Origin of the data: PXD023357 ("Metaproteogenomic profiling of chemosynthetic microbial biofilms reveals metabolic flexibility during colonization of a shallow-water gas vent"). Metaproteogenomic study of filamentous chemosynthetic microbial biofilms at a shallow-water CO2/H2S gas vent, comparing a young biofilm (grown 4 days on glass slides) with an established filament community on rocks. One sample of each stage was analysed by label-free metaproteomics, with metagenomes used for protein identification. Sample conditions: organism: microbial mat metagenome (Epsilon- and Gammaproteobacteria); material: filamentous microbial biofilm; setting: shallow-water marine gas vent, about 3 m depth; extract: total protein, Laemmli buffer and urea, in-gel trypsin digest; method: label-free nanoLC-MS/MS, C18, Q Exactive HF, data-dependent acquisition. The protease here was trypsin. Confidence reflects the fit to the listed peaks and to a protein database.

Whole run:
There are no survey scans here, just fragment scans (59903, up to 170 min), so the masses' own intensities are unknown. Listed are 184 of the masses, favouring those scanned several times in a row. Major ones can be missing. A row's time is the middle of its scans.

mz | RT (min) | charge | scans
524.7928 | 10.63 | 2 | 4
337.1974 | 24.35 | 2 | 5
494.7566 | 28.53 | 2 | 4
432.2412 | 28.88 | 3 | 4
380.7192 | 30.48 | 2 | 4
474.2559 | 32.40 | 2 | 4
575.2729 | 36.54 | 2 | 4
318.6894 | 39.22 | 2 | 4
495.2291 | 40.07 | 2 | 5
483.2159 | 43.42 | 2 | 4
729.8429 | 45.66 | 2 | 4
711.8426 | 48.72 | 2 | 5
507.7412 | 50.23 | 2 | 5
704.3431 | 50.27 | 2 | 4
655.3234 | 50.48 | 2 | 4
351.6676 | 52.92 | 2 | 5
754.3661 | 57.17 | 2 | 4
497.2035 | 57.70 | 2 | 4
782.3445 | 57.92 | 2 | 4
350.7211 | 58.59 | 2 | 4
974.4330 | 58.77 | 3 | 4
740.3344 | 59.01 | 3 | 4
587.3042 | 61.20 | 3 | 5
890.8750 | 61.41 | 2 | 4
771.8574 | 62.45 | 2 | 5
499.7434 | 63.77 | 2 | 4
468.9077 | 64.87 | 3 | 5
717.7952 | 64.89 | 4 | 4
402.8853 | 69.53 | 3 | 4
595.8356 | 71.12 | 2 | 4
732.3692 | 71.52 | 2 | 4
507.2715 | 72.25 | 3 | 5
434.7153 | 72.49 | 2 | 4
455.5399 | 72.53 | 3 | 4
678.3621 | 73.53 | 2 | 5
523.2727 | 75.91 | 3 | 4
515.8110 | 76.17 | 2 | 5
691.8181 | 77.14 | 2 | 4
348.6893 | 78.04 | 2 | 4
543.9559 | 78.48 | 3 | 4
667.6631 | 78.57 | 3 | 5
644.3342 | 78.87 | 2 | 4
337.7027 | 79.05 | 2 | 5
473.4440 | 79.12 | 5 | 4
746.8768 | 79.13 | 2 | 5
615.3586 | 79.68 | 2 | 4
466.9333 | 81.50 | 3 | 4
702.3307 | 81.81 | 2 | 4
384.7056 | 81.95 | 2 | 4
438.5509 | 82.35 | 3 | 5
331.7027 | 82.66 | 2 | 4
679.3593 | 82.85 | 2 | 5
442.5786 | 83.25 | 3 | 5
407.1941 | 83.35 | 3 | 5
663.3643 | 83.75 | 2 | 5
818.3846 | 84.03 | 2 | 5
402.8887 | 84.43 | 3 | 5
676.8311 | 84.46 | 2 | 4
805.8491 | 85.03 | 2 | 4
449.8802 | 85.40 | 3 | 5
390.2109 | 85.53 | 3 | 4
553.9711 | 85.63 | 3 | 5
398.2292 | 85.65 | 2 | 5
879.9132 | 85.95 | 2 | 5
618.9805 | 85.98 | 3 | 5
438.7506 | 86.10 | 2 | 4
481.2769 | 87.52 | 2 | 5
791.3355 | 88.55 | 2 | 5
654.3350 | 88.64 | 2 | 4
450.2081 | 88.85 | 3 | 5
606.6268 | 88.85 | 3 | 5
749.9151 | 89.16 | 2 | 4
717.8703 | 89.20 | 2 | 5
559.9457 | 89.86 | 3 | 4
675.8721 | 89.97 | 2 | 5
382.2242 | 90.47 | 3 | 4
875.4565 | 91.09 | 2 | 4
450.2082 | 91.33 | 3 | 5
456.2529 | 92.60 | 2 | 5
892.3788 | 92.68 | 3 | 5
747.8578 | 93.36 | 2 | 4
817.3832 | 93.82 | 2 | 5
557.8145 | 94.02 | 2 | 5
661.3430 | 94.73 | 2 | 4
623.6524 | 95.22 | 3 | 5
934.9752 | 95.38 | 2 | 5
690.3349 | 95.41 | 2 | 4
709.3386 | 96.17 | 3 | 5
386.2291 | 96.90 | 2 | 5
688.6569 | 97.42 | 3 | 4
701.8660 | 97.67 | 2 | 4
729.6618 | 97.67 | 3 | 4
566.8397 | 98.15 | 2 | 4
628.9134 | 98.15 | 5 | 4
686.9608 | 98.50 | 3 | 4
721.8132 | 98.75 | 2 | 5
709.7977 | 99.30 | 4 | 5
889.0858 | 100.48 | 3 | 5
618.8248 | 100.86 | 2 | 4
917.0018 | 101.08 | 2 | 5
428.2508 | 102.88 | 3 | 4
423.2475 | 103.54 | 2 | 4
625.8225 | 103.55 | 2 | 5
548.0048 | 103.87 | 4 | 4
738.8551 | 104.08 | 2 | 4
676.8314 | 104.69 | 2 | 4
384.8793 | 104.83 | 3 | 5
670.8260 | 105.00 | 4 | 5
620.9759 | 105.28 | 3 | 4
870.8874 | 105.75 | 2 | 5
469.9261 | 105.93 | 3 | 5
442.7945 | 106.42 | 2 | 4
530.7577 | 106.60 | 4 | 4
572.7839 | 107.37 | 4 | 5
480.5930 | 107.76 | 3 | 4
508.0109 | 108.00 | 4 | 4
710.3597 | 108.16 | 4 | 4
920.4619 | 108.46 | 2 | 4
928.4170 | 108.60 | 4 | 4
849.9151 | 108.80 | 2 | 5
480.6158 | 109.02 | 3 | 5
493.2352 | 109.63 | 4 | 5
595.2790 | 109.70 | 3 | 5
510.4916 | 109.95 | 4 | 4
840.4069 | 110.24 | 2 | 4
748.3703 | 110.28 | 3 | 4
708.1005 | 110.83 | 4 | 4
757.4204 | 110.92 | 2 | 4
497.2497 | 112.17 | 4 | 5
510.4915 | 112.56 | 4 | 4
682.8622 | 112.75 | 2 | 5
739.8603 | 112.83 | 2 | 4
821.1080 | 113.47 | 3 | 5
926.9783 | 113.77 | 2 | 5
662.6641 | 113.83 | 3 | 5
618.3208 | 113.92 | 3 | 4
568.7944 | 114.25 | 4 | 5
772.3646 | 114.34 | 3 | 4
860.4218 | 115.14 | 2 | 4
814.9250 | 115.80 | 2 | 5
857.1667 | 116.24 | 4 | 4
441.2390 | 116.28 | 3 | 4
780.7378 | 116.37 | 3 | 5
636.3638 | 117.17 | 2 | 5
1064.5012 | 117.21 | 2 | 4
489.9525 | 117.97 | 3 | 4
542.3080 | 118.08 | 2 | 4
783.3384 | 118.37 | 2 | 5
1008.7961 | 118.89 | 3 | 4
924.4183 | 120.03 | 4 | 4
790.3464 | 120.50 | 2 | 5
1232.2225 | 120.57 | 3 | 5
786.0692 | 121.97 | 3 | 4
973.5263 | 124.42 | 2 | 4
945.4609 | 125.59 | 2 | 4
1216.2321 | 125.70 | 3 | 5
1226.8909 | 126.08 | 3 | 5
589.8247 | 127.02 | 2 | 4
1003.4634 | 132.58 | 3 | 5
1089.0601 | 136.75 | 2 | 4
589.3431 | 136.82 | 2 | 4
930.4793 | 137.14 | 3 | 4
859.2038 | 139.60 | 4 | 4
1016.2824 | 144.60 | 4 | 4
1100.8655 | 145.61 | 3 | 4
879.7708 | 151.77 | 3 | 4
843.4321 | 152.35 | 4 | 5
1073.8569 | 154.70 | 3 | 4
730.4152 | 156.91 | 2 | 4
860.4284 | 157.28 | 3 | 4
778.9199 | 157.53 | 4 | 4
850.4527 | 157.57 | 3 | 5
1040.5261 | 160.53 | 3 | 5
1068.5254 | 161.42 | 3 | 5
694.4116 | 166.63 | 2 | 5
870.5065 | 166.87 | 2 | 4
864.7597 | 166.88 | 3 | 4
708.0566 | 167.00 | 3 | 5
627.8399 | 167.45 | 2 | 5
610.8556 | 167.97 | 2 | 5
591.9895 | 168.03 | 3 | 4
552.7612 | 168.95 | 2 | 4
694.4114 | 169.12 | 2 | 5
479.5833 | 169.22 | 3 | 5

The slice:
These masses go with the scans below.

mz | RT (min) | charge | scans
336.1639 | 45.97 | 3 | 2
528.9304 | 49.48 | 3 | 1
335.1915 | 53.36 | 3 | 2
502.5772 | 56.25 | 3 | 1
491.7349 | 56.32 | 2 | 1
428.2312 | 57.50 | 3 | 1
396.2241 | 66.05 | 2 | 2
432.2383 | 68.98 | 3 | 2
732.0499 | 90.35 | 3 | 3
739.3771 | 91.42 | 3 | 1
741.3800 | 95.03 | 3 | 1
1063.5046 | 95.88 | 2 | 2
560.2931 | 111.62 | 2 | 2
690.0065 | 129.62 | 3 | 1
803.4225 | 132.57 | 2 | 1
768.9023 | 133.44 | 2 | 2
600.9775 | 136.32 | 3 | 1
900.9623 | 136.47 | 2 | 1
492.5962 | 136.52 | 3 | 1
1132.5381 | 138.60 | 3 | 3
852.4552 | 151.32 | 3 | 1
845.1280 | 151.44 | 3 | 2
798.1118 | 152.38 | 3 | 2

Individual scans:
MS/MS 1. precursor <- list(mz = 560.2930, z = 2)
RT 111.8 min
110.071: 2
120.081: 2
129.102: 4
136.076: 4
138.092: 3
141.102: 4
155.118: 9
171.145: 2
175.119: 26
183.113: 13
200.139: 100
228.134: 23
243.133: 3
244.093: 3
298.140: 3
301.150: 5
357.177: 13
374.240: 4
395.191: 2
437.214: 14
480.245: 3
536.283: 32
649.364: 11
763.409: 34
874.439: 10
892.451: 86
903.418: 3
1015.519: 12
Best match: NIENIVFDR
Confidence: near certain
Explained peaks:
110.071: 2 [?]
120.081: 2 [imm. F]
129.102: 4 [?]
136.076: 4 [?]
138.092: 3 [?]
141.102: 4 [?]
155.118: 9 [?]
171.145: 2 [?]
175.119: 26 [y1]
183.113: 13 [?]
200.139: 100 [a2]
228.134: 23 [b2]
243.133: 3 [IE internal]
244.093: 3 [EN internal]
298.140: 3 [?]
301.150: 5 [?]
357.177: 13 [b3]
374.240: 4 [?]
395.191: 2 [?]
437.214: 14 [y3]
480.245: 3 [?]
536.283: 32 [y4]
649.364: 11 [y5]
763.409: 34 [y6]
874.439: 10 [y7-H2O]
892.451: 86 [y7]
903.418: 3 [?]
1015.519: 12 [?]

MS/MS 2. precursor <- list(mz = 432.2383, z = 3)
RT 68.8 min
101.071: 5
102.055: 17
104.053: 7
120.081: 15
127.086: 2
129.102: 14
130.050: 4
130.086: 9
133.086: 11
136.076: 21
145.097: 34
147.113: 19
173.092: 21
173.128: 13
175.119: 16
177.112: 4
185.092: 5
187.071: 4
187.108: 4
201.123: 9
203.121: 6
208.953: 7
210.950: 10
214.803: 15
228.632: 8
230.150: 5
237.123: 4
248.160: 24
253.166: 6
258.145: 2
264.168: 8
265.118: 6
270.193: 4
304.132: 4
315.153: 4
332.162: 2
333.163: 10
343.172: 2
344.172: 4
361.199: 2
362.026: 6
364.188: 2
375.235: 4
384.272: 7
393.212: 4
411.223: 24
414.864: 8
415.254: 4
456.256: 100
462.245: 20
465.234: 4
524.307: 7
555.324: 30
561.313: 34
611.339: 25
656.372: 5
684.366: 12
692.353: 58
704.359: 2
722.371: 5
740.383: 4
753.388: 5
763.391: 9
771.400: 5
Best match: LRADVESLYTK
Confidence: near certain
Explained peaks:
101.071: 5 [?]
102.055: 17 [imm. E]
104.053: 7 [?]
120.081: 15 [?]
127.086: 2 [b2-NH3 2+]
129.102: 14 [y1-H2O]
130.050: 4 [?]
130.086: 9 [y1-NH3]
133.086: 11 [?]
136.076: 21 [imm. Y]
145.097: 34 [?]
147.113: 19 [y1]
173.092: 21 [?]
173.128: 13 [SL-CO internal]
175.119: 16 [?]
177.112: 4 [?]
185.092: 5 [?]
187.071: 4 [AD internal]
187.108: 4 [?]
201.123: 9 [SL internal]
203.121: 6 [?]
208.953: 7 [?]
210.950: 10 [?]
214.803: 15 [?]
228.632: 8 [b4 2+]
230.150: 5 [y2-H2O]
237.123: 4 [YT-CO internal]
248.160: 24 [y2]
253.166: 6 [b2-NH3]
258.145: 2 [?]
264.168: 8 [?]
265.118: 6 [YT internal]
270.193: 4 [b2]
304.132: 4 [?]
315.153: 4 [?]
332.162: 2 [?]
333.163: 10 [?]
343.172: 2 [RAD internal]
344.172: 4 [?]
361.199: 2 [?]
362.026: 6 [?]
364.188: 2 [SLY internal]
375.235: 4 [?]
384.272: 7 [?]
393.212: 4 [y3-H2O]
411.223: 24 [y3]
414.864: 8 [?]
415.254: 4 [?]
456.256: 100 [b4]
462.245: 20 [?]
465.234: 4 [SLYT internal]
524.307: 7 [y4]
555.324: 30 [b5]
561.313: 34 [?]
611.339: 25 [y5]
656.372: 5 [a6]
684.366: 12 [b6]
692.353: 58 [?]
704.359: 2 [?]
722.371: 5 [y6-H2O]
740.383: 4 [y6]
753.388: 5 [b7-H2O]
763.391: 9 [?]
771.400: 5 [b7]

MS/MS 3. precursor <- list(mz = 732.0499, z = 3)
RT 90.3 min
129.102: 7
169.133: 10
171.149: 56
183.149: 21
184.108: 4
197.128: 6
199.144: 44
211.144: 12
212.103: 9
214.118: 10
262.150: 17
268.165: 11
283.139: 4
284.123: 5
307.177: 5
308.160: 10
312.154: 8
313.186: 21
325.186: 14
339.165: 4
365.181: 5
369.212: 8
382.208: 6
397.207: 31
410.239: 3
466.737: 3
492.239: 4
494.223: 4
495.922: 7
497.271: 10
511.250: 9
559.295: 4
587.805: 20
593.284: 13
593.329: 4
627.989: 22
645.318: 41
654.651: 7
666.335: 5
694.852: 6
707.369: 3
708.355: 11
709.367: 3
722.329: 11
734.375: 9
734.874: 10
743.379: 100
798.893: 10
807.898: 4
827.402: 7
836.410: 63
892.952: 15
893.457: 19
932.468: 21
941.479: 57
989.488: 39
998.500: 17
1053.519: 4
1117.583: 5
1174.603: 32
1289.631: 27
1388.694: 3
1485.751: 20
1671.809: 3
Best match: VVNPLGEPVDGKGPIETTESR
Confidence: near certain
Explained peaks:
129.102: 7 [?]
169.133: 10 [PV-CO internal]
171.149: 56 [a2]
183.149: 21 [PL-CO internal]
184.108: 4 [NP-CO internal]
197.128: 6 [PV internal]
199.144: 44 [b2]
211.144: 12 [PL internal]
212.103: 9 [NP internal]
214.118: 10 [VN internal]
262.150: 17 [y2]
268.165: 11 [PLG internal]
283.139: 4 [?]
284.123: 5 [GEP internal]
307.177: 5 [?]
308.160: 10 [?]
312.154: 8 [PVD internal]
313.186: 21 [b3]
325.186: 14 [NPL internal]
339.165: 4 [?]
365.181: 5 [?]
369.212: 8 [?]
382.208: 6 [NPLG internal]
397.207: 31 [PLGE internal]
410.239: 3 [b4]
466.737: 3 [y8 2+]
492.239: 4 [y4]
494.223: 4 [?]
495.922: 7 [?]
497.271: 10 [PVDGK internal]
511.250: 9 [?]
559.295: 4 [y10 2+]
587.805: 20 [y11 2+]
593.284: 13 [y5]
593.329: 4 [PLGEPV internal]
627.989: 22 [y18 3+]
645.318: 41 [y12 2+]
654.651: 7 [?]
666.335: 5 [?]
694.852: 6 [y13 2+]
707.369: 3 [?]
708.355: 11 [?]
709.367: 3 [?]
722.329: 11 [y6]
734.375: 9 [y14-H2O 2+]
734.874: 10 [y14-H2O 2+ isotope]
743.379: 100 [y14 2+]
798.893: 10 [y15-H2O 2+]
807.898: 4 [y15 2+]
827.402: 7 [y16-H2O 2+]
836.410: 63 [y16 2+]
892.952: 15 [y17 2+]
893.457: 19 [y17 2+ isotope]
932.468: 21 [y8]
941.479: 57 [y18 2+]
989.488: 39 [y9]
998.500: 17 [y19 2+]
1053.519: 4 [?]
1117.583: 5 [y10]
1174.603: 32 [y11]
1289.631: 27 [y12]
1388.694: 3 [y13]
1485.751: 20 [y14]
1671.809: 3 [y16]

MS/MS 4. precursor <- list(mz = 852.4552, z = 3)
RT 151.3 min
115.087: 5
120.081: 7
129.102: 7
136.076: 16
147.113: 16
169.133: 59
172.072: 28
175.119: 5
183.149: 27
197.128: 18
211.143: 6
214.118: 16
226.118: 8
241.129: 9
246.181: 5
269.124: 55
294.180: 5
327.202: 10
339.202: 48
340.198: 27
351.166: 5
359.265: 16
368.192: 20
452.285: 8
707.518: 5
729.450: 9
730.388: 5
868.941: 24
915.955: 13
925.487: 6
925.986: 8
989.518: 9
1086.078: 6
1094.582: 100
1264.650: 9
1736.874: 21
Best match: GNPVPIQLPIGAEENFQGVVDLVK, carrying a sodium ion in place of a proton (+21.982 Da) at an undetermined site
Confidence: toss-up
Explained peaks:
115.087: 5 [?]
120.081: 7 [imm. F]
129.102: 7 [y1-H2O]
136.076: 16 [?]
147.113: 16 [y1]
169.133: 59 [PV-CO internal]
172.072: 28 [b2]
175.119: 5 [?]
183.149: 27 [PI-CO internal]
197.128: 18 [PV internal]
211.143: 6 [PI internal]
214.118: 16 [?]
226.118: 8 [?]
241.129: 9 [a3]
246.181: 5 [y2]
269.124: 55 [b3]
294.180: 5 [PVP internal]
327.202: 10 [?]
339.202: 48 [PIQ internal]
340.198: 27 [a4]
351.166: 5 [b4-NH3]
359.265: 16 [y3]
368.192: 20 [b4]
452.285: 8 [PIQL internal]
707.518: 5 [?]
729.450: 9 [y7]
730.388: 5 [?]
868.941: 24 [y16 2+]
915.955: 13 [?]
925.487: 6 [y17 2+]
925.986: 8 [y17 2+ isotope]
989.518: 9 [y18 2+]
1086.078: 6 [y20-NH3 2+]
1094.582: 100 [y20 2+]
1264.650: 9 [?]
1736.874: 21 [y16]

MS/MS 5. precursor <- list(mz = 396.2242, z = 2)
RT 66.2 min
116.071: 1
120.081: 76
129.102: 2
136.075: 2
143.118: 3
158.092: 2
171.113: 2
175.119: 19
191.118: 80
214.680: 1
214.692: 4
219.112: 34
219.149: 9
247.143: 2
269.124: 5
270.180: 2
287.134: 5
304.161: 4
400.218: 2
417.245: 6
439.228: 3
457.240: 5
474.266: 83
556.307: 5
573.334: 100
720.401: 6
Best match: AFVGLER
Confidence: near certain
Explained peaks:
116.071: 1 [?]
120.081: 76 [imm. F]
129.102: 2 [?]
136.075: 2 [?]
143.118: 3 [GL-CO internal]
158.092: 2 [y1-NH3]
171.113: 2 [GL internal]
175.119: 19 [y1]
191.118: 80 [a2]
214.680: 1 [?]
214.692: 4 [?]
219.112: 34 [b2]
219.149: 9 [FV-CO internal]
247.143: 2 [FV internal]
269.124: 5 [?]
270.180: 2 [VGL internal]
287.134: 5 [y2-NH3]
304.161: 4 [y2]
400.218: 2 [y3-NH3]
417.245: 6 [y3]
439.228: 3 [?]
457.240: 5 [y4-NH3]
474.266: 83 [y4]
556.307: 5 [y5-NH3]
573.334: 100 [y5]
720.401: 6 [y6]

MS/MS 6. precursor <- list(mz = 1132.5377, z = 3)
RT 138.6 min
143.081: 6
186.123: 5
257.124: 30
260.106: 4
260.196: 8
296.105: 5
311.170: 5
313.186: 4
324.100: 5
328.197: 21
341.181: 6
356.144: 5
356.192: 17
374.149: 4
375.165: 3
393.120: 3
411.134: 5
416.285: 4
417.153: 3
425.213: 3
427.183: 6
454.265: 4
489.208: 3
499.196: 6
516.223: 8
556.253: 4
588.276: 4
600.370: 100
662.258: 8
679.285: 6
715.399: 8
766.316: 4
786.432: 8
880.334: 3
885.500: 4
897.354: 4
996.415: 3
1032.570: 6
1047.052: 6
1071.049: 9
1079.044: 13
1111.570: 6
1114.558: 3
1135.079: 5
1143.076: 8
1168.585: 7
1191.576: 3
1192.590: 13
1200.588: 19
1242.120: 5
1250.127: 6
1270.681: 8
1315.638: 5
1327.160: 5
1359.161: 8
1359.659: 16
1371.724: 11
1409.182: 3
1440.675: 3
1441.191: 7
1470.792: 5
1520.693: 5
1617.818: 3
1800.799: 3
Best match: no reliable match

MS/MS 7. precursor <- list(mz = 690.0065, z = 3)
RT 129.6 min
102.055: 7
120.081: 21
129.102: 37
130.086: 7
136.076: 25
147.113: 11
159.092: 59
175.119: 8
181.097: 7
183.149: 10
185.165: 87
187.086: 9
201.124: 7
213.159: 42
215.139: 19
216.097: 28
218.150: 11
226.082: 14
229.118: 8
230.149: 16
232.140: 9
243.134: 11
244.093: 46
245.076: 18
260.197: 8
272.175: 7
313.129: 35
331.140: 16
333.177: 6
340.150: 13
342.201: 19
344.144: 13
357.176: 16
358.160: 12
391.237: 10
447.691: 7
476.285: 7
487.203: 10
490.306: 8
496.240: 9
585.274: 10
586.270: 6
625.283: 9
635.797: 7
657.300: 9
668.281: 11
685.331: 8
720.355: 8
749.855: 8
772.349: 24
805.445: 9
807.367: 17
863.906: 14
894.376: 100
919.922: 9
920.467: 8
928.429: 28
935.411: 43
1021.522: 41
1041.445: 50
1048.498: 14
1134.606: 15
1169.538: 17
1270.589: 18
Best match: VIEIDEVTKFPEC(+57.02)FEGR
Confidence: near certain
Explained peaks:
102.055: 7 [imm. E]
120.081: 21 [imm. F]
129.102: 37 [?]
130.086: 7 [?]
136.076: 25 [?]
147.113: 11 [?]
159.092: 59 [?]
175.119: 8 [y1]
181.097: 7 [y3 2+]
183.149: 10 [?]
185.165: 87 [a2]
187.086: 9 [?]
201.124: 7 [VT internal]
213.159: 42 [b2]
215.139: 19 [IE-CO internal]
216.097: 28 [?]
218.150: 11 [?]
226.082: 14 [?]
229.118: 8 [ID internal]
230.149: 16 [TK internal]
232.140: 9 [y2]
243.134: 11 [IE internal]
244.093: 46 [?]
245.076: 18 [DE internal]
260.197: 8 [?]
272.175: 7 [?]
313.129: 35 [?]
331.140: 16 [?]
333.177: 6 [?]
340.150: 13 [EID-H2O internal]
342.201: 19 [b3]
344.144: 13 [DEV internal]
357.176: 16 [?]
358.160: 12 [EID internal]
391.237: 10 [?]
447.691: 7 [y7 2+]
476.285: 7 [VTKF internal]
487.203: 10 [EIDE internal]
490.306: 8 [?]
496.240: 9 [?]
585.274: 10 [y9 2+]
586.270: 6 [?]
625.283: 9 [?]
635.797: 7 [y10 2+]
657.300: 9 [?]
668.281: 11 [y5]
685.331: 8 [y11 2+]
720.355: 8 [?]
749.855: 8 [y12 2+]
772.349: 24 [?]
805.445: 9 [?]
807.367: 17 [y13 2+]
863.906: 14 [y14 2+]
894.376: 100 [y7]
919.922: 9 [y15-NH3 2+]
920.467: 8 [?]
928.429: 28 [y15 2+]
935.411: 43 [?]
1021.522: 41 [?]
1041.445: 50 [y8]
1048.498: 14 [?]
1134.606: 15 [?]
1169.538: 17 [y9]
1270.589: 18 [y10]

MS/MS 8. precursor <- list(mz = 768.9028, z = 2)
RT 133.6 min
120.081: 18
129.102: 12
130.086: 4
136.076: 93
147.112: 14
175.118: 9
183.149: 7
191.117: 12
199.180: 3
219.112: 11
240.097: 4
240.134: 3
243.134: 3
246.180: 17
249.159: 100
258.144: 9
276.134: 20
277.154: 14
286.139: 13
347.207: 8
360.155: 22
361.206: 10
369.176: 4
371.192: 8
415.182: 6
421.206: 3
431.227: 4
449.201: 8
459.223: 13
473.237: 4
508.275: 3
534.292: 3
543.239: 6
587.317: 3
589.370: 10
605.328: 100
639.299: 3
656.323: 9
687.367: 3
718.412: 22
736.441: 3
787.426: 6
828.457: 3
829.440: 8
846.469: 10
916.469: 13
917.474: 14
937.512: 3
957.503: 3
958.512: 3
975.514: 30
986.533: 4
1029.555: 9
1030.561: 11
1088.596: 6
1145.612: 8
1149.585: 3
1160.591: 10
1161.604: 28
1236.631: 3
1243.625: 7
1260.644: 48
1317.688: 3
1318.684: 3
Best match: YLN(+0.98)GIEQLPFDVK
Confidence: near certain
Explained peaks:
120.081: 18 [imm. F]
129.102: 12 [y1-H2O]
130.086: 4 [y1-NH3]
136.076: 93 [imm. Y]
147.112: 14 [y1]
175.118: 9 [?]
183.149: 7 [?]
191.117: 12 [?]
199.180: 3 [?]
219.112: 11 [?]
240.097: 4 [?]
240.134: 3 [?]
243.134: 3 [IE internal]
246.180: 17 [y2]
249.159: 100 [a2]
258.144: 9 [?]
276.134: 20 [?]
277.154: 14 [b2]
286.139: 13 [LN(+0.98)G internal]
347.207: 8 [?]
360.155: 22 [PFD internal]
361.206: 10 [y3]
369.176: 4 [?]
371.192: 8 [IEQ internal]
415.182: 6 [N(+0.98)GIE internal]
421.206: 3 [a4]
431.227: 4 [?]
449.201: 8 [b4]
459.223: 13 [PFDV internal]
473.237: 4 [LPFD internal]
508.275: 3 [y4]
534.292: 3 [?]
543.239: 6 [?]
587.317: 3 [y5-H2O]
589.370: 10 [?]
605.328: 100 [y5]
639.299: 3 [?]
656.323: 9 [?]
687.367: 3 [y12 2+]
718.412: 22 [y6]
736.441: 3 [?]
787.426: 6 [?]
828.457: 3 [y7-H2O]
829.440: 8 [y7-NH3]
846.469: 10 [y7]
916.469: 13 [?]
917.474: 14 [?]
937.512: 3 [?]
957.503: 3 [y8-H2O]
958.512: 3 [y8-H2O isotope]
975.514: 30 [y8]
986.533: 4 [?]
1029.555: 9 [?]
1030.561: 11 [?]
1088.596: 6 [y9]
1145.612: 8 [y10]
1149.585: 3 [?]
1160.591: 10 [?]
1161.604: 28 [?]
1236.631: 3 [?]
1243.625: 7 [y11-NH3]
1260.644: 48 [y11]
1317.688: 3 [?]
1318.684: 3 [?]

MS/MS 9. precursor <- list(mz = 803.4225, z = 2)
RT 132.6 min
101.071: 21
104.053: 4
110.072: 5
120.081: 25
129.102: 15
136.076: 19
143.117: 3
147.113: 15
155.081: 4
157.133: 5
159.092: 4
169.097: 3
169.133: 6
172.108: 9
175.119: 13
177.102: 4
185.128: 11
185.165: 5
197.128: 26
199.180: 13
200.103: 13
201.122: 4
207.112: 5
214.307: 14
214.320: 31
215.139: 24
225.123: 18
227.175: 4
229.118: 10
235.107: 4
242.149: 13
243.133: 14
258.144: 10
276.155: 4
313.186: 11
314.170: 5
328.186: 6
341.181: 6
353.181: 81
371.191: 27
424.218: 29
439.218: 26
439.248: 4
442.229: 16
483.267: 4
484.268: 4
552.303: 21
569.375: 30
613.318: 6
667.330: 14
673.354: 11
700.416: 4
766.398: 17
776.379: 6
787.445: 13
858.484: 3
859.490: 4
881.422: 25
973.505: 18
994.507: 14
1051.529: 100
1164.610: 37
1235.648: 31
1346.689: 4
Best match: ELQALGLDVDLYEK
Confidence: near certain
Explained peaks:
101.071: 21 [imm. Q]
104.053: 4 [?]
110.072: 5 [?]
120.081: 25 [?]
129.102: 15 [y1-H2O]
136.076: 19 [imm. Y]
143.117: 3 [?]
147.113: 15 [y1]
155.081: 4 [?]
157.133: 5 [AL-CO internal]
159.092: 4 [?]
169.097: 3 [?]
169.133: 6 [?]
172.108: 9 [QA-CO internal]
175.119: 13 [?]
177.102: 4 [?]
185.128: 11 [AL internal]
185.165: 5 [?]
197.128: 26 [?]
199.180: 13 [?]
200.103: 13 [QA internal]
201.122: 4 [LD-CO internal]
207.112: 5 [?]
214.307: 14 [?]
214.320: 31 [?]
215.139: 24 [a2]
225.123: 18 [b2-H2O]
227.175: 4 [?]
229.118: 10 [LD internal]
235.107: 4 [?]
242.149: 13 [LQ internal]
243.133: 14 [b2]
258.144: 10 [y2-H2O]
276.155: 4 [y2]
313.186: 11 [LQA internal]
314.170: 5 [?]
328.186: 6 [LDV internal]
341.181: 6 [?]
353.181: 81 [b3-H2O]
371.191: 27 [b3]
424.218: 29 [b4-H2O]
439.218: 26 [y3]
439.248: 4 [?]
442.229: 16 [b4]
483.267: 4 [?]
484.268: 4 [?]
552.303: 21 [y4]
569.375: 30 [?]
613.318: 6 [?]
667.330: 14 [y5]
673.354: 11 [y12-H2O 2+]
700.416: 4 [?]
766.398: 17 [y6]
776.379: 6 [?]
787.445: 13 [?]
858.484: 3 [?]
859.490: 4 [?]
881.422: 25 [y7]
973.505: 18 [?]
994.507: 14 [y8]
1051.529: 100 [y9]
1164.610: 37 [y10]
1235.648: 31 [y11]
1346.689: 4 [y12-NH3]

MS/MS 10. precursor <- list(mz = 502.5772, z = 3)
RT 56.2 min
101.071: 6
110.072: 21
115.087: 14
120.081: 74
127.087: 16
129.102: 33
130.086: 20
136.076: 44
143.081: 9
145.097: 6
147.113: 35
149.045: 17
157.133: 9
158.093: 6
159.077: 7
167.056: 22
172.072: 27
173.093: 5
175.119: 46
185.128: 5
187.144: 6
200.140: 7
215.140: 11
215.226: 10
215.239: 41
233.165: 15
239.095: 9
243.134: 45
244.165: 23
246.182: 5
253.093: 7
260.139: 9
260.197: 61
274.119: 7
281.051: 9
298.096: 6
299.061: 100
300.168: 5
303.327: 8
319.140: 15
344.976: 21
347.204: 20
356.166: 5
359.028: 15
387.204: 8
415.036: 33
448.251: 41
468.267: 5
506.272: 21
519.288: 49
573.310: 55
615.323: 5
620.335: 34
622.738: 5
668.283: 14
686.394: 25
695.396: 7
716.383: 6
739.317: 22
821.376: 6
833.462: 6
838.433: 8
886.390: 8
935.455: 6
Best match: AALC(+57.02)HDAFTATATR
Confidence: near certain
Explained peaks:
101.071: 6 [?]
110.072: 21 [imm. H]
115.087: 14 [a2]
120.081: 74 [imm. F]
127.087: 16 [?]
129.102: 33 [?]
130.086: 20 [?]
136.076: 44 [?]
143.081: 9 [b2]
145.097: 6 [?]
147.113: 35 [?]
149.045: 17 [?]
157.133: 9 [?]
158.093: 6 [y1-NH3]
159.077: 7 [?]
167.056: 22 [?]
172.072: 27 [?]
173.093: 5 [?]
175.119: 46 [y1]
185.128: 5 [?]
187.144: 6 [?]
200.140: 7 [?]
215.140: 11 [?]
215.226: 10 [?]
215.239: 41 [?]
233.165: 15 [?]
239.095: 9 [?]
243.134: 45 [?]
244.165: 23 [?]
246.182: 5 [?]
253.093: 7 [?]
260.139: 9 [?]
260.197: 61 [?]
274.119: 7 [?]
281.051: 9 [?]
298.096: 6 [?]
299.061: 100 [?]
300.168: 5 [?]
303.327: 8 [?]
319.140: 15 [?]
344.976: 21 [?]
347.204: 20 [y3]
356.166: 5 [?]
359.028: 15 [?]
387.204: 8 [?]
415.036: 33 [?]
448.251: 41 [y4]
468.267: 5 [?]
506.272: 21 [?]
519.288: 49 [y5]
573.310: 55 [?]
615.323: 5 [?]
620.335: 34 [y6]
622.738: 5 [?]
668.283: 14 [b6]
686.394: 25 [?]
695.396: 7 [?]
716.383: 6 [?]
739.317: 22 [b7]
821.376: 6 [?]
833.462: 6 [?]
838.433: 8 [y8]
886.390: 8 [b8]
935.455: 6 [y9-H2O]

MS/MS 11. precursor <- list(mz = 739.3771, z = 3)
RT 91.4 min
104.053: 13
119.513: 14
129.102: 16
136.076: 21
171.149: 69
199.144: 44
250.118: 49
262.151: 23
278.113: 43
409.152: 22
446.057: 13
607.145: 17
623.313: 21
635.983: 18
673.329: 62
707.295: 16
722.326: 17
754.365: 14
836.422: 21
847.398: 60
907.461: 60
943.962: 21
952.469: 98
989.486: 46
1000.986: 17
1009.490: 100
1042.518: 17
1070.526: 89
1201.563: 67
Best match: VVNPLGEPVDGKGPIETTESR + a sodium ion in place of a proton (+21.982 Da) (site open)
Confidence: toss-up
Explained peaks:
104.053: 13 [?]
119.513: 14 [?]
129.102: 16 [?]
136.076: 21 [?]
171.149: 69 [a2]
199.144: 44 [b2]
250.118: 49 [?]
262.151: 23 [y2]
278.113: 43 [?]
409.152: 22 [?]
446.057: 13 [?]
607.145: 17 [?]
623.313: 21 [?]
635.983: 18 [?]
673.329: 62 [y19 3+]
707.295: 16 [?]
722.326: 17 [y6]
754.365: 14 [y14 2+]
836.422: 21 [?]
847.398: 60 [y16 2+]
907.461: 60 [?]
943.962: 21 [y18-NH3 2+]
952.469: 98 [y18 2+]
989.486: 46 [y9]
1000.986: 17 [y19-NH3 2+]
1009.490: 100 [y19 2+]
1042.518: 17 [b10]
1070.526: 89 [?]
1201.563: 67 [?]

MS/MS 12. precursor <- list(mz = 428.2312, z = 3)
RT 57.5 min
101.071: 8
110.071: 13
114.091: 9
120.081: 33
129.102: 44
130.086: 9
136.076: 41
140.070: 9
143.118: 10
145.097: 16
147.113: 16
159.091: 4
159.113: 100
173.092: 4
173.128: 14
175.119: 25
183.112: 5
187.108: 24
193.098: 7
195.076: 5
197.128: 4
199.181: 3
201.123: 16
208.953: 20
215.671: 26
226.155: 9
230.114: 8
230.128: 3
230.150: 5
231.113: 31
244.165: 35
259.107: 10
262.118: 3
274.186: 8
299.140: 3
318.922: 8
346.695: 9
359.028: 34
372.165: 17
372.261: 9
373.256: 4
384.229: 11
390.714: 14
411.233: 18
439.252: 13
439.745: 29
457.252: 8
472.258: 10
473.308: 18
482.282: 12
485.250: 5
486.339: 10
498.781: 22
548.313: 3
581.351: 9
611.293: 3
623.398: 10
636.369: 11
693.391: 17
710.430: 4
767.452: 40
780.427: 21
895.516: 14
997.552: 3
Best match: QFGGLSGYTKPK
Confidence: likely
Close rivals: QFGGISGYTKPK [long shot]
The I/L forms fit the peaks equally well.
Explained peaks (first sequence):
101.071: 8 [a1]
110.071: 13 [?]
114.091: 9 [?]
120.081: 33 [imm. F]
129.102: 44 [y1-H2O]
130.086: 9 [y1-NH3]
136.076: 41 [imm. Y]
140.070: 9 [?]
143.118: 10 [?]
145.097: 16 [?]
147.113: 16 [y1]
159.091: 4 [?]
159.113: 100 [?]
173.092: 4 [?]
173.128: 14 [?]
175.119: 25 [?]
183.112: 5 [?]
187.108: 24 [?]
193.098: 7 [?]
195.076: 5 [?]
197.128: 4 [?]
199.181: 3 [?]
201.123: 16 [?]
208.953: 20 [?]
215.671: 26 [?]
226.155: 9 [y2-H2O]
230.114: 8 [?]
230.128: 3 [?]
230.150: 5 [?]
231.113: 31 [?]
244.165: 35 [y2]
259.107: 10 [b2-NH3]
262.118: 3 [FGG internal]
274.186: 8 [?]
299.140: 3 [?]
318.922: 8 [?]
346.695: 9 [?]
359.028: 34 [?]
372.165: 17 [b4-H2O]
372.261: 9 [y3]
373.256: 4 [?]
384.229: 11 [?]
390.714: 14 [y7 2+]
411.233: 18 [?]
439.252: 13 [?]
439.745: 29 [?]
457.252: 8 [?]
472.258: 10 [?]
473.308: 18 [y4]
482.282: 12 [?]
485.250: 5 [b5-H2O]
486.339: 10 [?]
498.781: 22 [?]
548.313: 3 [?]
581.351: 9 [?]
611.293: 3 [?]
623.398: 10 [?]
636.369: 11 [y5]
693.391: 17 [y6]
710.430: 4 [?]
767.452: 40 [?]
780.427: 21 [y7]
895.516: 14 [?]
997.552: 3 [?]

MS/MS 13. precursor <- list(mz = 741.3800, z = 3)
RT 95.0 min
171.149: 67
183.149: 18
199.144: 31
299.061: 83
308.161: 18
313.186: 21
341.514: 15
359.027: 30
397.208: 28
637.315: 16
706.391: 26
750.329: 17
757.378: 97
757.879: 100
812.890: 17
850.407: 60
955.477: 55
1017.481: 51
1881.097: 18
Best match: VVNPLGEPVDGKGPIETTES(+27.99)R
Confidence: long shot
Close rivals: VVNPLGEPVDGKGPIET(+27.99)TESR [long shot]; VVNPLGEPVDGKGPIETT(+27.99)ESR [long shot]
The peaks do not settle the modification site.
Explained peaks (first sequence):
171.149: 67 [a2]
183.149: 18 [?]
199.144: 31 [b2]
299.061: 83 [?]
308.161: 18 [?]
313.186: 21 [b3]
341.514: 15 [?]
359.027: 30 [?]
397.208: 28 [PLGE internal]
637.315: 16 [?]
706.391: 26 [?]
750.329: 17 [y6]
757.378: 97 [y14 2+]
757.879: 100 [y14 2+ isotope]
812.890: 17 [y15-H2O 2+]
850.407: 60 [y16 2+]
955.477: 55 [y18 2+]
1017.481: 51 [y9]
1881.097: 18 [?]

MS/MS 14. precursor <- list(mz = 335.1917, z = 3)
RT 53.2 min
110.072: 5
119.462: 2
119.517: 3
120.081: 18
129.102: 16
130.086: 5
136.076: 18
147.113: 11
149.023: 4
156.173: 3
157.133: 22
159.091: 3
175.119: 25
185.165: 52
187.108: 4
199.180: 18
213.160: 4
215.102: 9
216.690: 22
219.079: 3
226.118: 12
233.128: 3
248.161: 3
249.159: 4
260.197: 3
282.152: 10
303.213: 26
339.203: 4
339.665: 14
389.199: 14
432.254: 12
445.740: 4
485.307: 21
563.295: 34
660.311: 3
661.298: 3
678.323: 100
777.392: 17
Best match: ILVDMEKR
Confidence: near certain
Explained peaks:
110.072: 5 [?]
119.462: 2 [?]
119.517: 3 [?]
120.081: 18 [?]
129.102: 16 [?]
130.086: 5 [?]
136.076: 18 [?]
147.113: 11 [?]
149.023: 4 [?]
156.173: 3 [?]
157.133: 22 [?]
159.091: 3 [?]
175.119: 25 [y1]
185.165: 52 [LV-CO internal]
187.108: 4 [VD-CO internal]
199.180: 18 [a2]
213.160: 4 [LV internal]
215.102: 9 [VD internal]
216.690: 22 [?]
219.079: 3 [?]
226.118: 12 [?]
233.128: 3 [?]
248.161: 3 [?]
249.159: 4 [?]
260.197: 3 [?]
282.152: 10 [y4 2+]
303.213: 26 [y2]
339.203: 4 [?]
339.665: 14 [y5 2+]
389.199: 14 [y6 2+]
432.254: 12 [y3]
445.740: 4 [y7 2+]
485.307: 21 [?]
563.295: 34 [y4]
660.311: 3 [y5-H2O]
661.298: 3 [y5-NH3]
678.323: 100 [y5]
777.392: 17 [y6]

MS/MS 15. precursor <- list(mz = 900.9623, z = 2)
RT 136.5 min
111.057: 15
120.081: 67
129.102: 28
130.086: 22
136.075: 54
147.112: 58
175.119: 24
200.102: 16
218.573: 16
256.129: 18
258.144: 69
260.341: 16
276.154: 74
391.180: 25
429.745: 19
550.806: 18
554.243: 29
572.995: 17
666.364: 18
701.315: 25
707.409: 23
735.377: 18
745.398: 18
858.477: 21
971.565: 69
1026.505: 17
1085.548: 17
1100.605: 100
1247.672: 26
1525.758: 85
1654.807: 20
Best match: RFIAQELIEFYDEK
Confidence: near certain
Explained peaks:
111.057: 15 [?]
120.081: 67 [imm. F]
129.102: 28 [y1-H2O]
130.086: 22 [y1-NH3]
136.075: 54 [imm. Y]
147.112: 58 [y1]
175.119: 24 [?]
200.102: 16 [AQ internal]
218.573: 16 [?]
256.129: 18 [?]
258.144: 69 [y2-H2O]
260.341: 16 [?]
276.154: 74 [y2]
391.180: 25 [y3]
429.745: 19 [b7 2+]
550.806: 18 [b9 2+]
554.243: 29 [y4]
572.995: 17 [?]
666.364: 18 [?]
701.315: 25 [y5]
707.409: 23 [?]
735.377: 18 [?]
745.398: 18 [b6]
858.477: 21 [b7]
971.565: 69 [b8]
1026.505: 17 [?]
1085.548: 17 [?]
1100.605: 100 [b9]
1247.672: 26 [b10]
1525.758: 85 [b12]
1654.807: 20 [b13]

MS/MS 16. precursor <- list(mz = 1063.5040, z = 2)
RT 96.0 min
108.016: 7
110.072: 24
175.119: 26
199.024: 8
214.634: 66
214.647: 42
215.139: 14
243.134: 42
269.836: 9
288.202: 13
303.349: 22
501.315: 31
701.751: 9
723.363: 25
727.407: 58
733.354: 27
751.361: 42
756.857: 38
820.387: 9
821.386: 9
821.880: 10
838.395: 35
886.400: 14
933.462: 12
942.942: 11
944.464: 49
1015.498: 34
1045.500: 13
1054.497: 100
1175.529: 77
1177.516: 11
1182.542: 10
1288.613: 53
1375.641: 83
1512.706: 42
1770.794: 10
Best match: EILEEHSLC(+57.02)AGC(+57.02)PEAAALR
Confidence: very likely
Close rivals: ELLEEHSLC(+57.02)AGC(+57.02)PEAAALR [long shot]
The I/L forms fit the peaks equally well.
Explained peaks (first sequence):
108.016: 7 [?]
110.072: 24 [imm. H]
175.119: 26 [y1]
199.024: 8 [?]
214.634: 66 [?]
214.647: 42 [?]
215.139: 14 [a2]
243.134: 42 [b2]
269.836: 9 [?]
288.202: 13 [y2]
303.349: 22 [?]
501.315: 31 [y5]
701.751: 9 [?]
723.363: 25 [a6]
727.407: 58 [y7]
733.354: 27 [b6-H2O]
751.361: 42 [b6]
756.857: 38 [y14 2+]
820.387: 9 [b7-H2O]
821.386: 9 [y15 2+]
821.880: 10 [?]
838.395: 35 [b7]
886.400: 14 [?]
933.462: 12 [b8-H2O]
942.942: 11 [?]
944.464: 49 [y9]
1015.498: 34 [y10]
1045.500: 13 [?]
1054.497: 100 [parent-H2O 2+]
1175.529: 77 [y11]
1177.516: 11 [?]
1182.542: 10 [b10]
1288.613: 53 [y12]
1375.641: 83 [y13]
1512.706: 42 [y14]
1770.794: 10 [y16]

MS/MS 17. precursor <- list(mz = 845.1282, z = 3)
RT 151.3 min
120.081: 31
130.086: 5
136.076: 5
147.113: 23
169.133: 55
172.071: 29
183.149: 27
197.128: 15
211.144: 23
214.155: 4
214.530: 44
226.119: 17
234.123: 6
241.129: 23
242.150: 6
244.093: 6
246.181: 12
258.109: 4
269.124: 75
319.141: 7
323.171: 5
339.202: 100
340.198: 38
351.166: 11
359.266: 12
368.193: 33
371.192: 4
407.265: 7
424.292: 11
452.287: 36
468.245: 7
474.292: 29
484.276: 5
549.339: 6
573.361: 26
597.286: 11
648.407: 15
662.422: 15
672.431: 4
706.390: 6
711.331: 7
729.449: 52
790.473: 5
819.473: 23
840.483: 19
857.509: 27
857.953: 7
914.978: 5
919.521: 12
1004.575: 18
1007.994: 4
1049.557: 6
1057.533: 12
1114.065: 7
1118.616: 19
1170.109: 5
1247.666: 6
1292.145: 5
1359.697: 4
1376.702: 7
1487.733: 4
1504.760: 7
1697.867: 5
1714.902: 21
Best match: GNPVPIQLPIGAEENFQGVVDLVK
Confidence: near certain
Explained peaks:
120.081: 31 [imm. F]
130.086: 5 [y1-NH3]
136.076: 5 [?]
147.113: 23 [y1]
169.133: 55 [PV-CO internal]
172.071: 29 [b2]
183.149: 27 [PI-CO internal]
197.128: 15 [PV internal]
211.144: 23 [PI internal]
214.155: 4 [IQ-CO internal]
214.530: 44 [?]
226.119: 17 [?]
234.123: 6 [?]
241.129: 23 [a3]
242.150: 6 [IQ internal]
244.093: 6 [EN internal]
246.181: 12 [y2]
258.109: 4 [GAE internal]
269.124: 75 [b3]
319.141: 7 [?]
323.171: 5 [?]
339.202: 100 [PIQ internal]
340.198: 38 [a4]
351.166: 11 [b4-NH3]
359.266: 12 [y3]
368.193: 33 [b4]
371.192: 4 [IGAE internal]
407.265: 7 [PVPI internal]
424.292: 11 [?]
452.287: 36 [PIQL internal]
468.245: 7 [PIGAE internal]
474.292: 29 [y4]
484.276: 5 [?]
549.339: 6 [PIQLP internal]
573.361: 26 [y5]
597.286: 11 [PIGAEE internal]
648.407: 15 [PVPIQL internal]
662.422: 15 [PIQLPI internal]
672.431: 4 [y6]
706.390: 6 [b7]
711.331: 7 [?]
729.449: 52 [y7]
790.473: 5 [?]
819.473: 23 [b8]
840.483: 19 [y8-NH3]
857.509: 27 [y8]
857.953: 7 [y16 2+]
914.978: 5 [?]
919.521: 12 [?]
1004.575: 18 [y9]
1007.994: 4 [?]
1049.557: 6 [?]
1057.533: 12 [?]
1114.065: 7 [?]
1118.616: 19 [y10]
1170.109: 5 [?]
1247.666: 6 [y11]
1292.145: 5 [?]
1359.697: 4 [?]
1376.702: 7 [y12]
1487.733: 4 [y14-NH3]
1504.760: 7 [y14]
1697.867: 5 [y16-NH3]
1714.902: 21 [y16]

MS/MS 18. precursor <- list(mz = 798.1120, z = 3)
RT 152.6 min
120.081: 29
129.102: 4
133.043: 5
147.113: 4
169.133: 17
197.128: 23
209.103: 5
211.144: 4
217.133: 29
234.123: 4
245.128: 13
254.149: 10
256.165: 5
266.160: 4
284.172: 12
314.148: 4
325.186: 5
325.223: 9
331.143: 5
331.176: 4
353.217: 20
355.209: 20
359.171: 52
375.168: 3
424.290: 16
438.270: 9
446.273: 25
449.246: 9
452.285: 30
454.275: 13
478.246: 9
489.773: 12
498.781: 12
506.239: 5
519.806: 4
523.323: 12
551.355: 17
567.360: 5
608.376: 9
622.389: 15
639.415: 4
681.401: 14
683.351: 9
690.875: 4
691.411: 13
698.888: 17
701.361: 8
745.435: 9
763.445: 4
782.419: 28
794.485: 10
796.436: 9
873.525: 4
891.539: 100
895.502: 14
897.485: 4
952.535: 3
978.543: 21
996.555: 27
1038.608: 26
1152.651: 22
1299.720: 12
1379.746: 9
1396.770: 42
Best match: VPVGVVAC(+57.02)ITPFNFPLNLVAHK
Confidence: very likely
Close rivals: PVVGVVAC(+57.02)ITPFNFPLNLVAHK [long shot]
These differ by one swap of neighbours.
Explained peaks (first sequence):
120.081: 29 [imm. F]
129.102: 4 [y1-H2O]
133.043: 5 [imm. C(cam)]
147.113: 4 [y1]
169.133: 17 [a2]
197.128: 23 [b2]
209.103: 5 [AH internal]
211.144: 4 [PL internal]
217.133: 29 [PF-CO internal]
234.123: 4 [?]
245.128: 13 [PF internal]
254.149: 10 [PVG internal]
256.165: 5 [VGV internal]
266.160: 4 [y2-H2O]
284.172: 12 [y2]
314.148: 4 [?]
325.186: 5 [PLN internal]
325.223: 9 [a4]
331.143: 5 [VAC(+57.02) internal]
331.176: 4 [?]
353.217: 20 [b4]
355.209: 20 [y3]
359.171: 52 [PFN internal]
375.168: 3 [C(+57.02)IT internal]
424.290: 16 [a5]
438.270: 9 [PLNL internal]
446.273: 25 [y8 2+]
449.246: 9 [?]
452.285: 30 [b5]
454.275: 13 [y4]
478.246: 9 [?]
489.773: 12 [?]
498.781: 12 [?]
506.239: 5 [PFNF internal]
519.806: 4 [y9 2+]
523.323: 12 [PVGVVA internal]
551.355: 17 [b6]
567.360: 5 [y5]
608.376: 9 [PLNLVA internal]
622.389: 15 [b7]
639.415: 4 [?]
681.401: 14 [y6]
683.351: 9 [?]
690.875: 4 [?]
691.411: 13 [?]
698.888: 17 [y12 2+]
701.361: 8 [?]
745.435: 9 [?]
763.445: 4 [?]
782.419: 28 [b8]
794.485: 10 [y7]
796.436: 9 [?]
873.525: 4 [?]
891.539: 100 [y8]
895.502: 14 [b9]
897.485: 4 [?]
952.535: 3 [?]
978.543: 21 [b10-H2O]
996.555: 27 [b10]
1038.608: 26 [y9]
1152.651: 22 [y10]
1299.720: 12 [y11]
1379.746: 9 [y12-NH3]
1396.770: 42 [y12]

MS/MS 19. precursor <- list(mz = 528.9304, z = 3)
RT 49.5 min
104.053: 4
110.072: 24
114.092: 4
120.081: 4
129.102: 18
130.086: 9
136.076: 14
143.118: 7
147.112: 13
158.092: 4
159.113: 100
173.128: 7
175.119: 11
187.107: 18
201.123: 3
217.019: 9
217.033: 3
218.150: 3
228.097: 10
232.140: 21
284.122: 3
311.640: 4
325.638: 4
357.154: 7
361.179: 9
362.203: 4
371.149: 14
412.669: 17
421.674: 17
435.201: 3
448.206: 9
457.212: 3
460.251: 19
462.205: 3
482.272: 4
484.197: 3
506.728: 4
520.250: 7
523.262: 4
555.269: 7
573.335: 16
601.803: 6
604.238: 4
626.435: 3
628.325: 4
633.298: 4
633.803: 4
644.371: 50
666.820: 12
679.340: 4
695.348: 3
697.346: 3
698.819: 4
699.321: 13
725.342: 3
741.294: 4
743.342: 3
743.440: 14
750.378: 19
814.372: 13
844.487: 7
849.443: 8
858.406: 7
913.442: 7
Best match: not identified

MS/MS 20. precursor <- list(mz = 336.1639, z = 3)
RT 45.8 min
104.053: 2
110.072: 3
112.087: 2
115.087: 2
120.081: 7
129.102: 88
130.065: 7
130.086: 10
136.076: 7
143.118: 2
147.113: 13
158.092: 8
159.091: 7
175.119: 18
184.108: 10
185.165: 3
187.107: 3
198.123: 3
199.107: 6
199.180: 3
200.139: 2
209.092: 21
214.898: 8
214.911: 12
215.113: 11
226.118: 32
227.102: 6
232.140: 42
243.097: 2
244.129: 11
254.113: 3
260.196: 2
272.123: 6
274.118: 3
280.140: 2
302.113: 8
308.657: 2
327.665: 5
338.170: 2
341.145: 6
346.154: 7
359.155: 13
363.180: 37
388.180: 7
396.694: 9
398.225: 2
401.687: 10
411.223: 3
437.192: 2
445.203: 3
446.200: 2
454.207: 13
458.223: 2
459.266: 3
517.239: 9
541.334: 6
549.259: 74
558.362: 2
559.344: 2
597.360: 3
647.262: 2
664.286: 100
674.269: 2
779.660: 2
Best match: VDKDWMGR
Confidence: near certain
Explained peaks:
104.053: 2 [imm. M]
110.072: 3 [?]
112.087: 2 [imm. R-NH3]
115.087: 2 [?]
120.081: 7 [?]
129.102: 88 [?]
130.065: 7 [?]
130.086: 10 [?]
136.076: 7 [?]
143.118: 2 [?]
147.113: 13 [?]
158.092: 8 [y1-NH3]
159.091: 7 [imm. W]
175.119: 18 [y1]
184.108: 10 [?]
185.165: 3 [?]
187.107: 3 [a2]
198.123: 3 [?]
199.107: 6 [?]
199.180: 3 [?]
200.139: 2 [?]
209.092: 21 [?]
214.898: 8 [?]
214.911: 12 [?]
215.113: 11 [y2-NH3]
226.118: 32 [?]
227.102: 6 [?]
232.140: 42 [y2]
243.097: 2 [?]
244.129: 11 [DK internal]
254.113: 3 [?]
260.196: 2 [?]
272.123: 6 [?]
274.118: 3 [DW-CO internal]
280.140: 2 [?]
302.113: 8 [DW internal]
308.657: 2 [?]
327.665: 5 [?]
338.170: 2 [?]
341.145: 6 [?]
346.154: 7 [y3-NH3]
359.155: 13 [DKD internal]
363.180: 37 [y3]
388.180: 7 [?]
396.694: 9 [y6 2+]
398.225: 2 [?]
401.687: 10 [?]
411.223: 3 [?]
437.192: 2 [?]
445.203: 3 [y7-H2O 2+]
446.200: 2 [?]
454.207: 13 [y7 2+]
458.223: 2 [b4]
459.266: 3 [?]
517.239: 9 [?]
541.334: 6 [?]
549.259: 74 [y4]
558.362: 2 [?]
559.344: 2 [?]
597.360: 3 [?]
647.262: 2 [y5-NH3]
664.286: 100 [y5]
674.269: 2 [?]
779.660: 2 [?]

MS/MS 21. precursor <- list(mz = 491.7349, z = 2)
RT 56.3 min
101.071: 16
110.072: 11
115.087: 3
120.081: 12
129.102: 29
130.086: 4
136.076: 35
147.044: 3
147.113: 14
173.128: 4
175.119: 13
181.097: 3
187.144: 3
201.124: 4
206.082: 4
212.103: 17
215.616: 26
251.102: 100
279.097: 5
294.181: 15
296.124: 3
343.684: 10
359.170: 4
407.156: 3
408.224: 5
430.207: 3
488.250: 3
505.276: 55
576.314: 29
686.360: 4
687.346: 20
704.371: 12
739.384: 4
Best match: DYQAPNFK
Confidence: near certain
Explained peaks:
101.071: 16 [imm. Q]
110.072: 11 [?]
115.087: 3 [?]
120.081: 12 [imm. F]
129.102: 29 [y1-H2O]
130.086: 4 [y1-NH3]
136.076: 35 [imm. Y]
147.044: 3 [?]
147.113: 14 [y1]
173.128: 4 [?]
175.119: 13 [?]
181.097: 3 [?]
187.144: 3 [?]
201.124: 4 [?]
206.082: 4 [?]
212.103: 17 [PN internal]
215.616: 26 [?]
251.102: 100 [a2]
279.097: 5 [b2]
294.181: 15 [y2]
296.124: 3 [?]
343.684: 10 [?]
359.170: 4 [PNF internal]
407.156: 3 [b3]
408.224: 5 [y3]
430.207: 3 [APNF internal]
488.250: 3 [y4-NH3]
505.276: 55 [y4]
576.314: 29 [y5]
686.360: 4 [?]
687.346: 20 [y6-NH3]
704.371: 12 [y6]
739.384: 4 [?]

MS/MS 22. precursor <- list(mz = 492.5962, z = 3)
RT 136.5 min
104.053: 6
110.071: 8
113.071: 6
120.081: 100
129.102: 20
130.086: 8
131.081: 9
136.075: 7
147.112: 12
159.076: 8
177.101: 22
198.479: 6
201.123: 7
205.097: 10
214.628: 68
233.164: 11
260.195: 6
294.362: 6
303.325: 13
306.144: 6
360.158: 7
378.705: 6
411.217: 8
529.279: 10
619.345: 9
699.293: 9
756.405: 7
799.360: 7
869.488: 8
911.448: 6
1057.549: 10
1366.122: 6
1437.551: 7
Best match: TGFLGMLHMEVIK
Confidence: near certain
Explained peaks:
104.053: 6 [imm. M]
110.071: 8 [imm. H]
113.071: 6 [?]
120.081: 100 [imm. F]
129.102: 20 [y1-H2O]
130.086: 8 [y1-NH3]
131.081: 9 [a2]
136.075: 7 [?]
147.112: 12 [y1]
159.076: 8 [b2]
177.101: 22 [GF-CO internal]
198.479: 6 [?]
201.123: 7 [?]
205.097: 10 [GF internal]
214.628: 68 [?]
233.164: 11 [?]
260.195: 6 [y2]
294.362: 6 [?]
303.325: 13 [?]
306.144: 6 [b3]
360.158: 7 [MEV internal]
378.705: 6 [y6 2+]
411.217: 8 [?]
529.279: 10 [y9 2+]
619.345: 9 [y5]
699.293: 9 [?]
756.405: 7 [y6]
799.360: 7 [?]
869.488: 8 [y7]
911.448: 6 [?]
1057.549: 10 [y9]
1366.122: 6 [?]
1437.551: 7 [?]

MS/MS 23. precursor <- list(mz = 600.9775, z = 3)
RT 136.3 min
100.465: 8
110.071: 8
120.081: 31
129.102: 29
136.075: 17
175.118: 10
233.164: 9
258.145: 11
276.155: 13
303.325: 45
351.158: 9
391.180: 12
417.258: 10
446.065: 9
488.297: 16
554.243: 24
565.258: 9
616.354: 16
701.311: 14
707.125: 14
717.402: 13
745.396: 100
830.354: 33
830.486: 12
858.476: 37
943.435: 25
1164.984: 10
The same neutral mass as scan 15, at another charge and at about the same time. The peaks in common include that scan's b6, b7, y2, y3, y4 and y5.
Best match: RFIAQELIEFYDEK
Confidence: near certain
Explained peaks:
100.465: 8 [?]
110.071: 8 [?]
120.081: 31 [imm. F]
129.102: 29 [y1-H2O]
136.075: 17 [imm. Y]
175.118: 10 [?]
233.164: 9 [?]
258.145: 11 [y2-H2O]
276.155: 13 [y2]
303.325: 45 [?]
351.158: 9 [y5 2+]
391.180: 12 [y3]
417.258: 10 [b3]
446.065: 9 [?]
488.297: 16 [b4]
554.243: 24 [y4]
565.258: 9 [?]
616.354: 16 [b5]
701.311: 14 [y5]
707.125: 14 [?]
717.402: 13 [a6]
745.396: 100 [b6]
830.354: 33 [y6]
830.486: 12 [a7]
858.476: 37 [b7]
943.435: 25 [y7]
1164.984: 10 [?]

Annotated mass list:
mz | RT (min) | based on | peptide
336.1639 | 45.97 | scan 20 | VDKDWMGR
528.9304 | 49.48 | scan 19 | unknown
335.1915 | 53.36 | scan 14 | ILVDMEKR
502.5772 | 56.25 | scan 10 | AALC(+57.02)HDAFTATATR
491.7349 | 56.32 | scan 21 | DYQAPNFK
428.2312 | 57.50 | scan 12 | QFGGLSGYTKPK (I or L uncertain)
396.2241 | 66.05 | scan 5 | AFVGLER
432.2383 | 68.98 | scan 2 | LRADVESLYTK
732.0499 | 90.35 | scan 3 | VVNPLGEPVDGKGPIETTESR
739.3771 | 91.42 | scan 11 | VVNPLGEPVDGKGPIETTESR plus a sodium ion in place of a proton (+21.982 Da), site not determined (only a guess)
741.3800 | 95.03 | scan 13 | VVNPLGEPVDGKGPIETTES(+27.99)R (only a guess)
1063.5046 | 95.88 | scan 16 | EILEEHSLC(+57.02)AGC(+57.02)PEAAALR
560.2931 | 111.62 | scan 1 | NIENIVFDR
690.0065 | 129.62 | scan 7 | VIEIDEVTKFPEC(+57.02)FEGR
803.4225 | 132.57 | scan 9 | ELQALGLDVDLYEK
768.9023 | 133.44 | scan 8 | YLN(+0.98)GIEQLPFDVK
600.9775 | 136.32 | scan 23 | RFIAQELIEFYDEK
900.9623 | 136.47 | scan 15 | RFIAQELIEFYDEK
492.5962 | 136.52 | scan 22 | TGFLGMLHMEVIK
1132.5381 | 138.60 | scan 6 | unknown
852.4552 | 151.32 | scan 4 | GNPVPIQLPIGAEENFQGVVDLVK + a sodium ion in place of a proton (+21.982 Da) (site open) (only a guess)
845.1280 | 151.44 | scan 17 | GNPVPIQLPIGAEENFQGVVDLVK
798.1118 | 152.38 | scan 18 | VPVGVVAC(+57.02)ITPFNFPLNLVAHK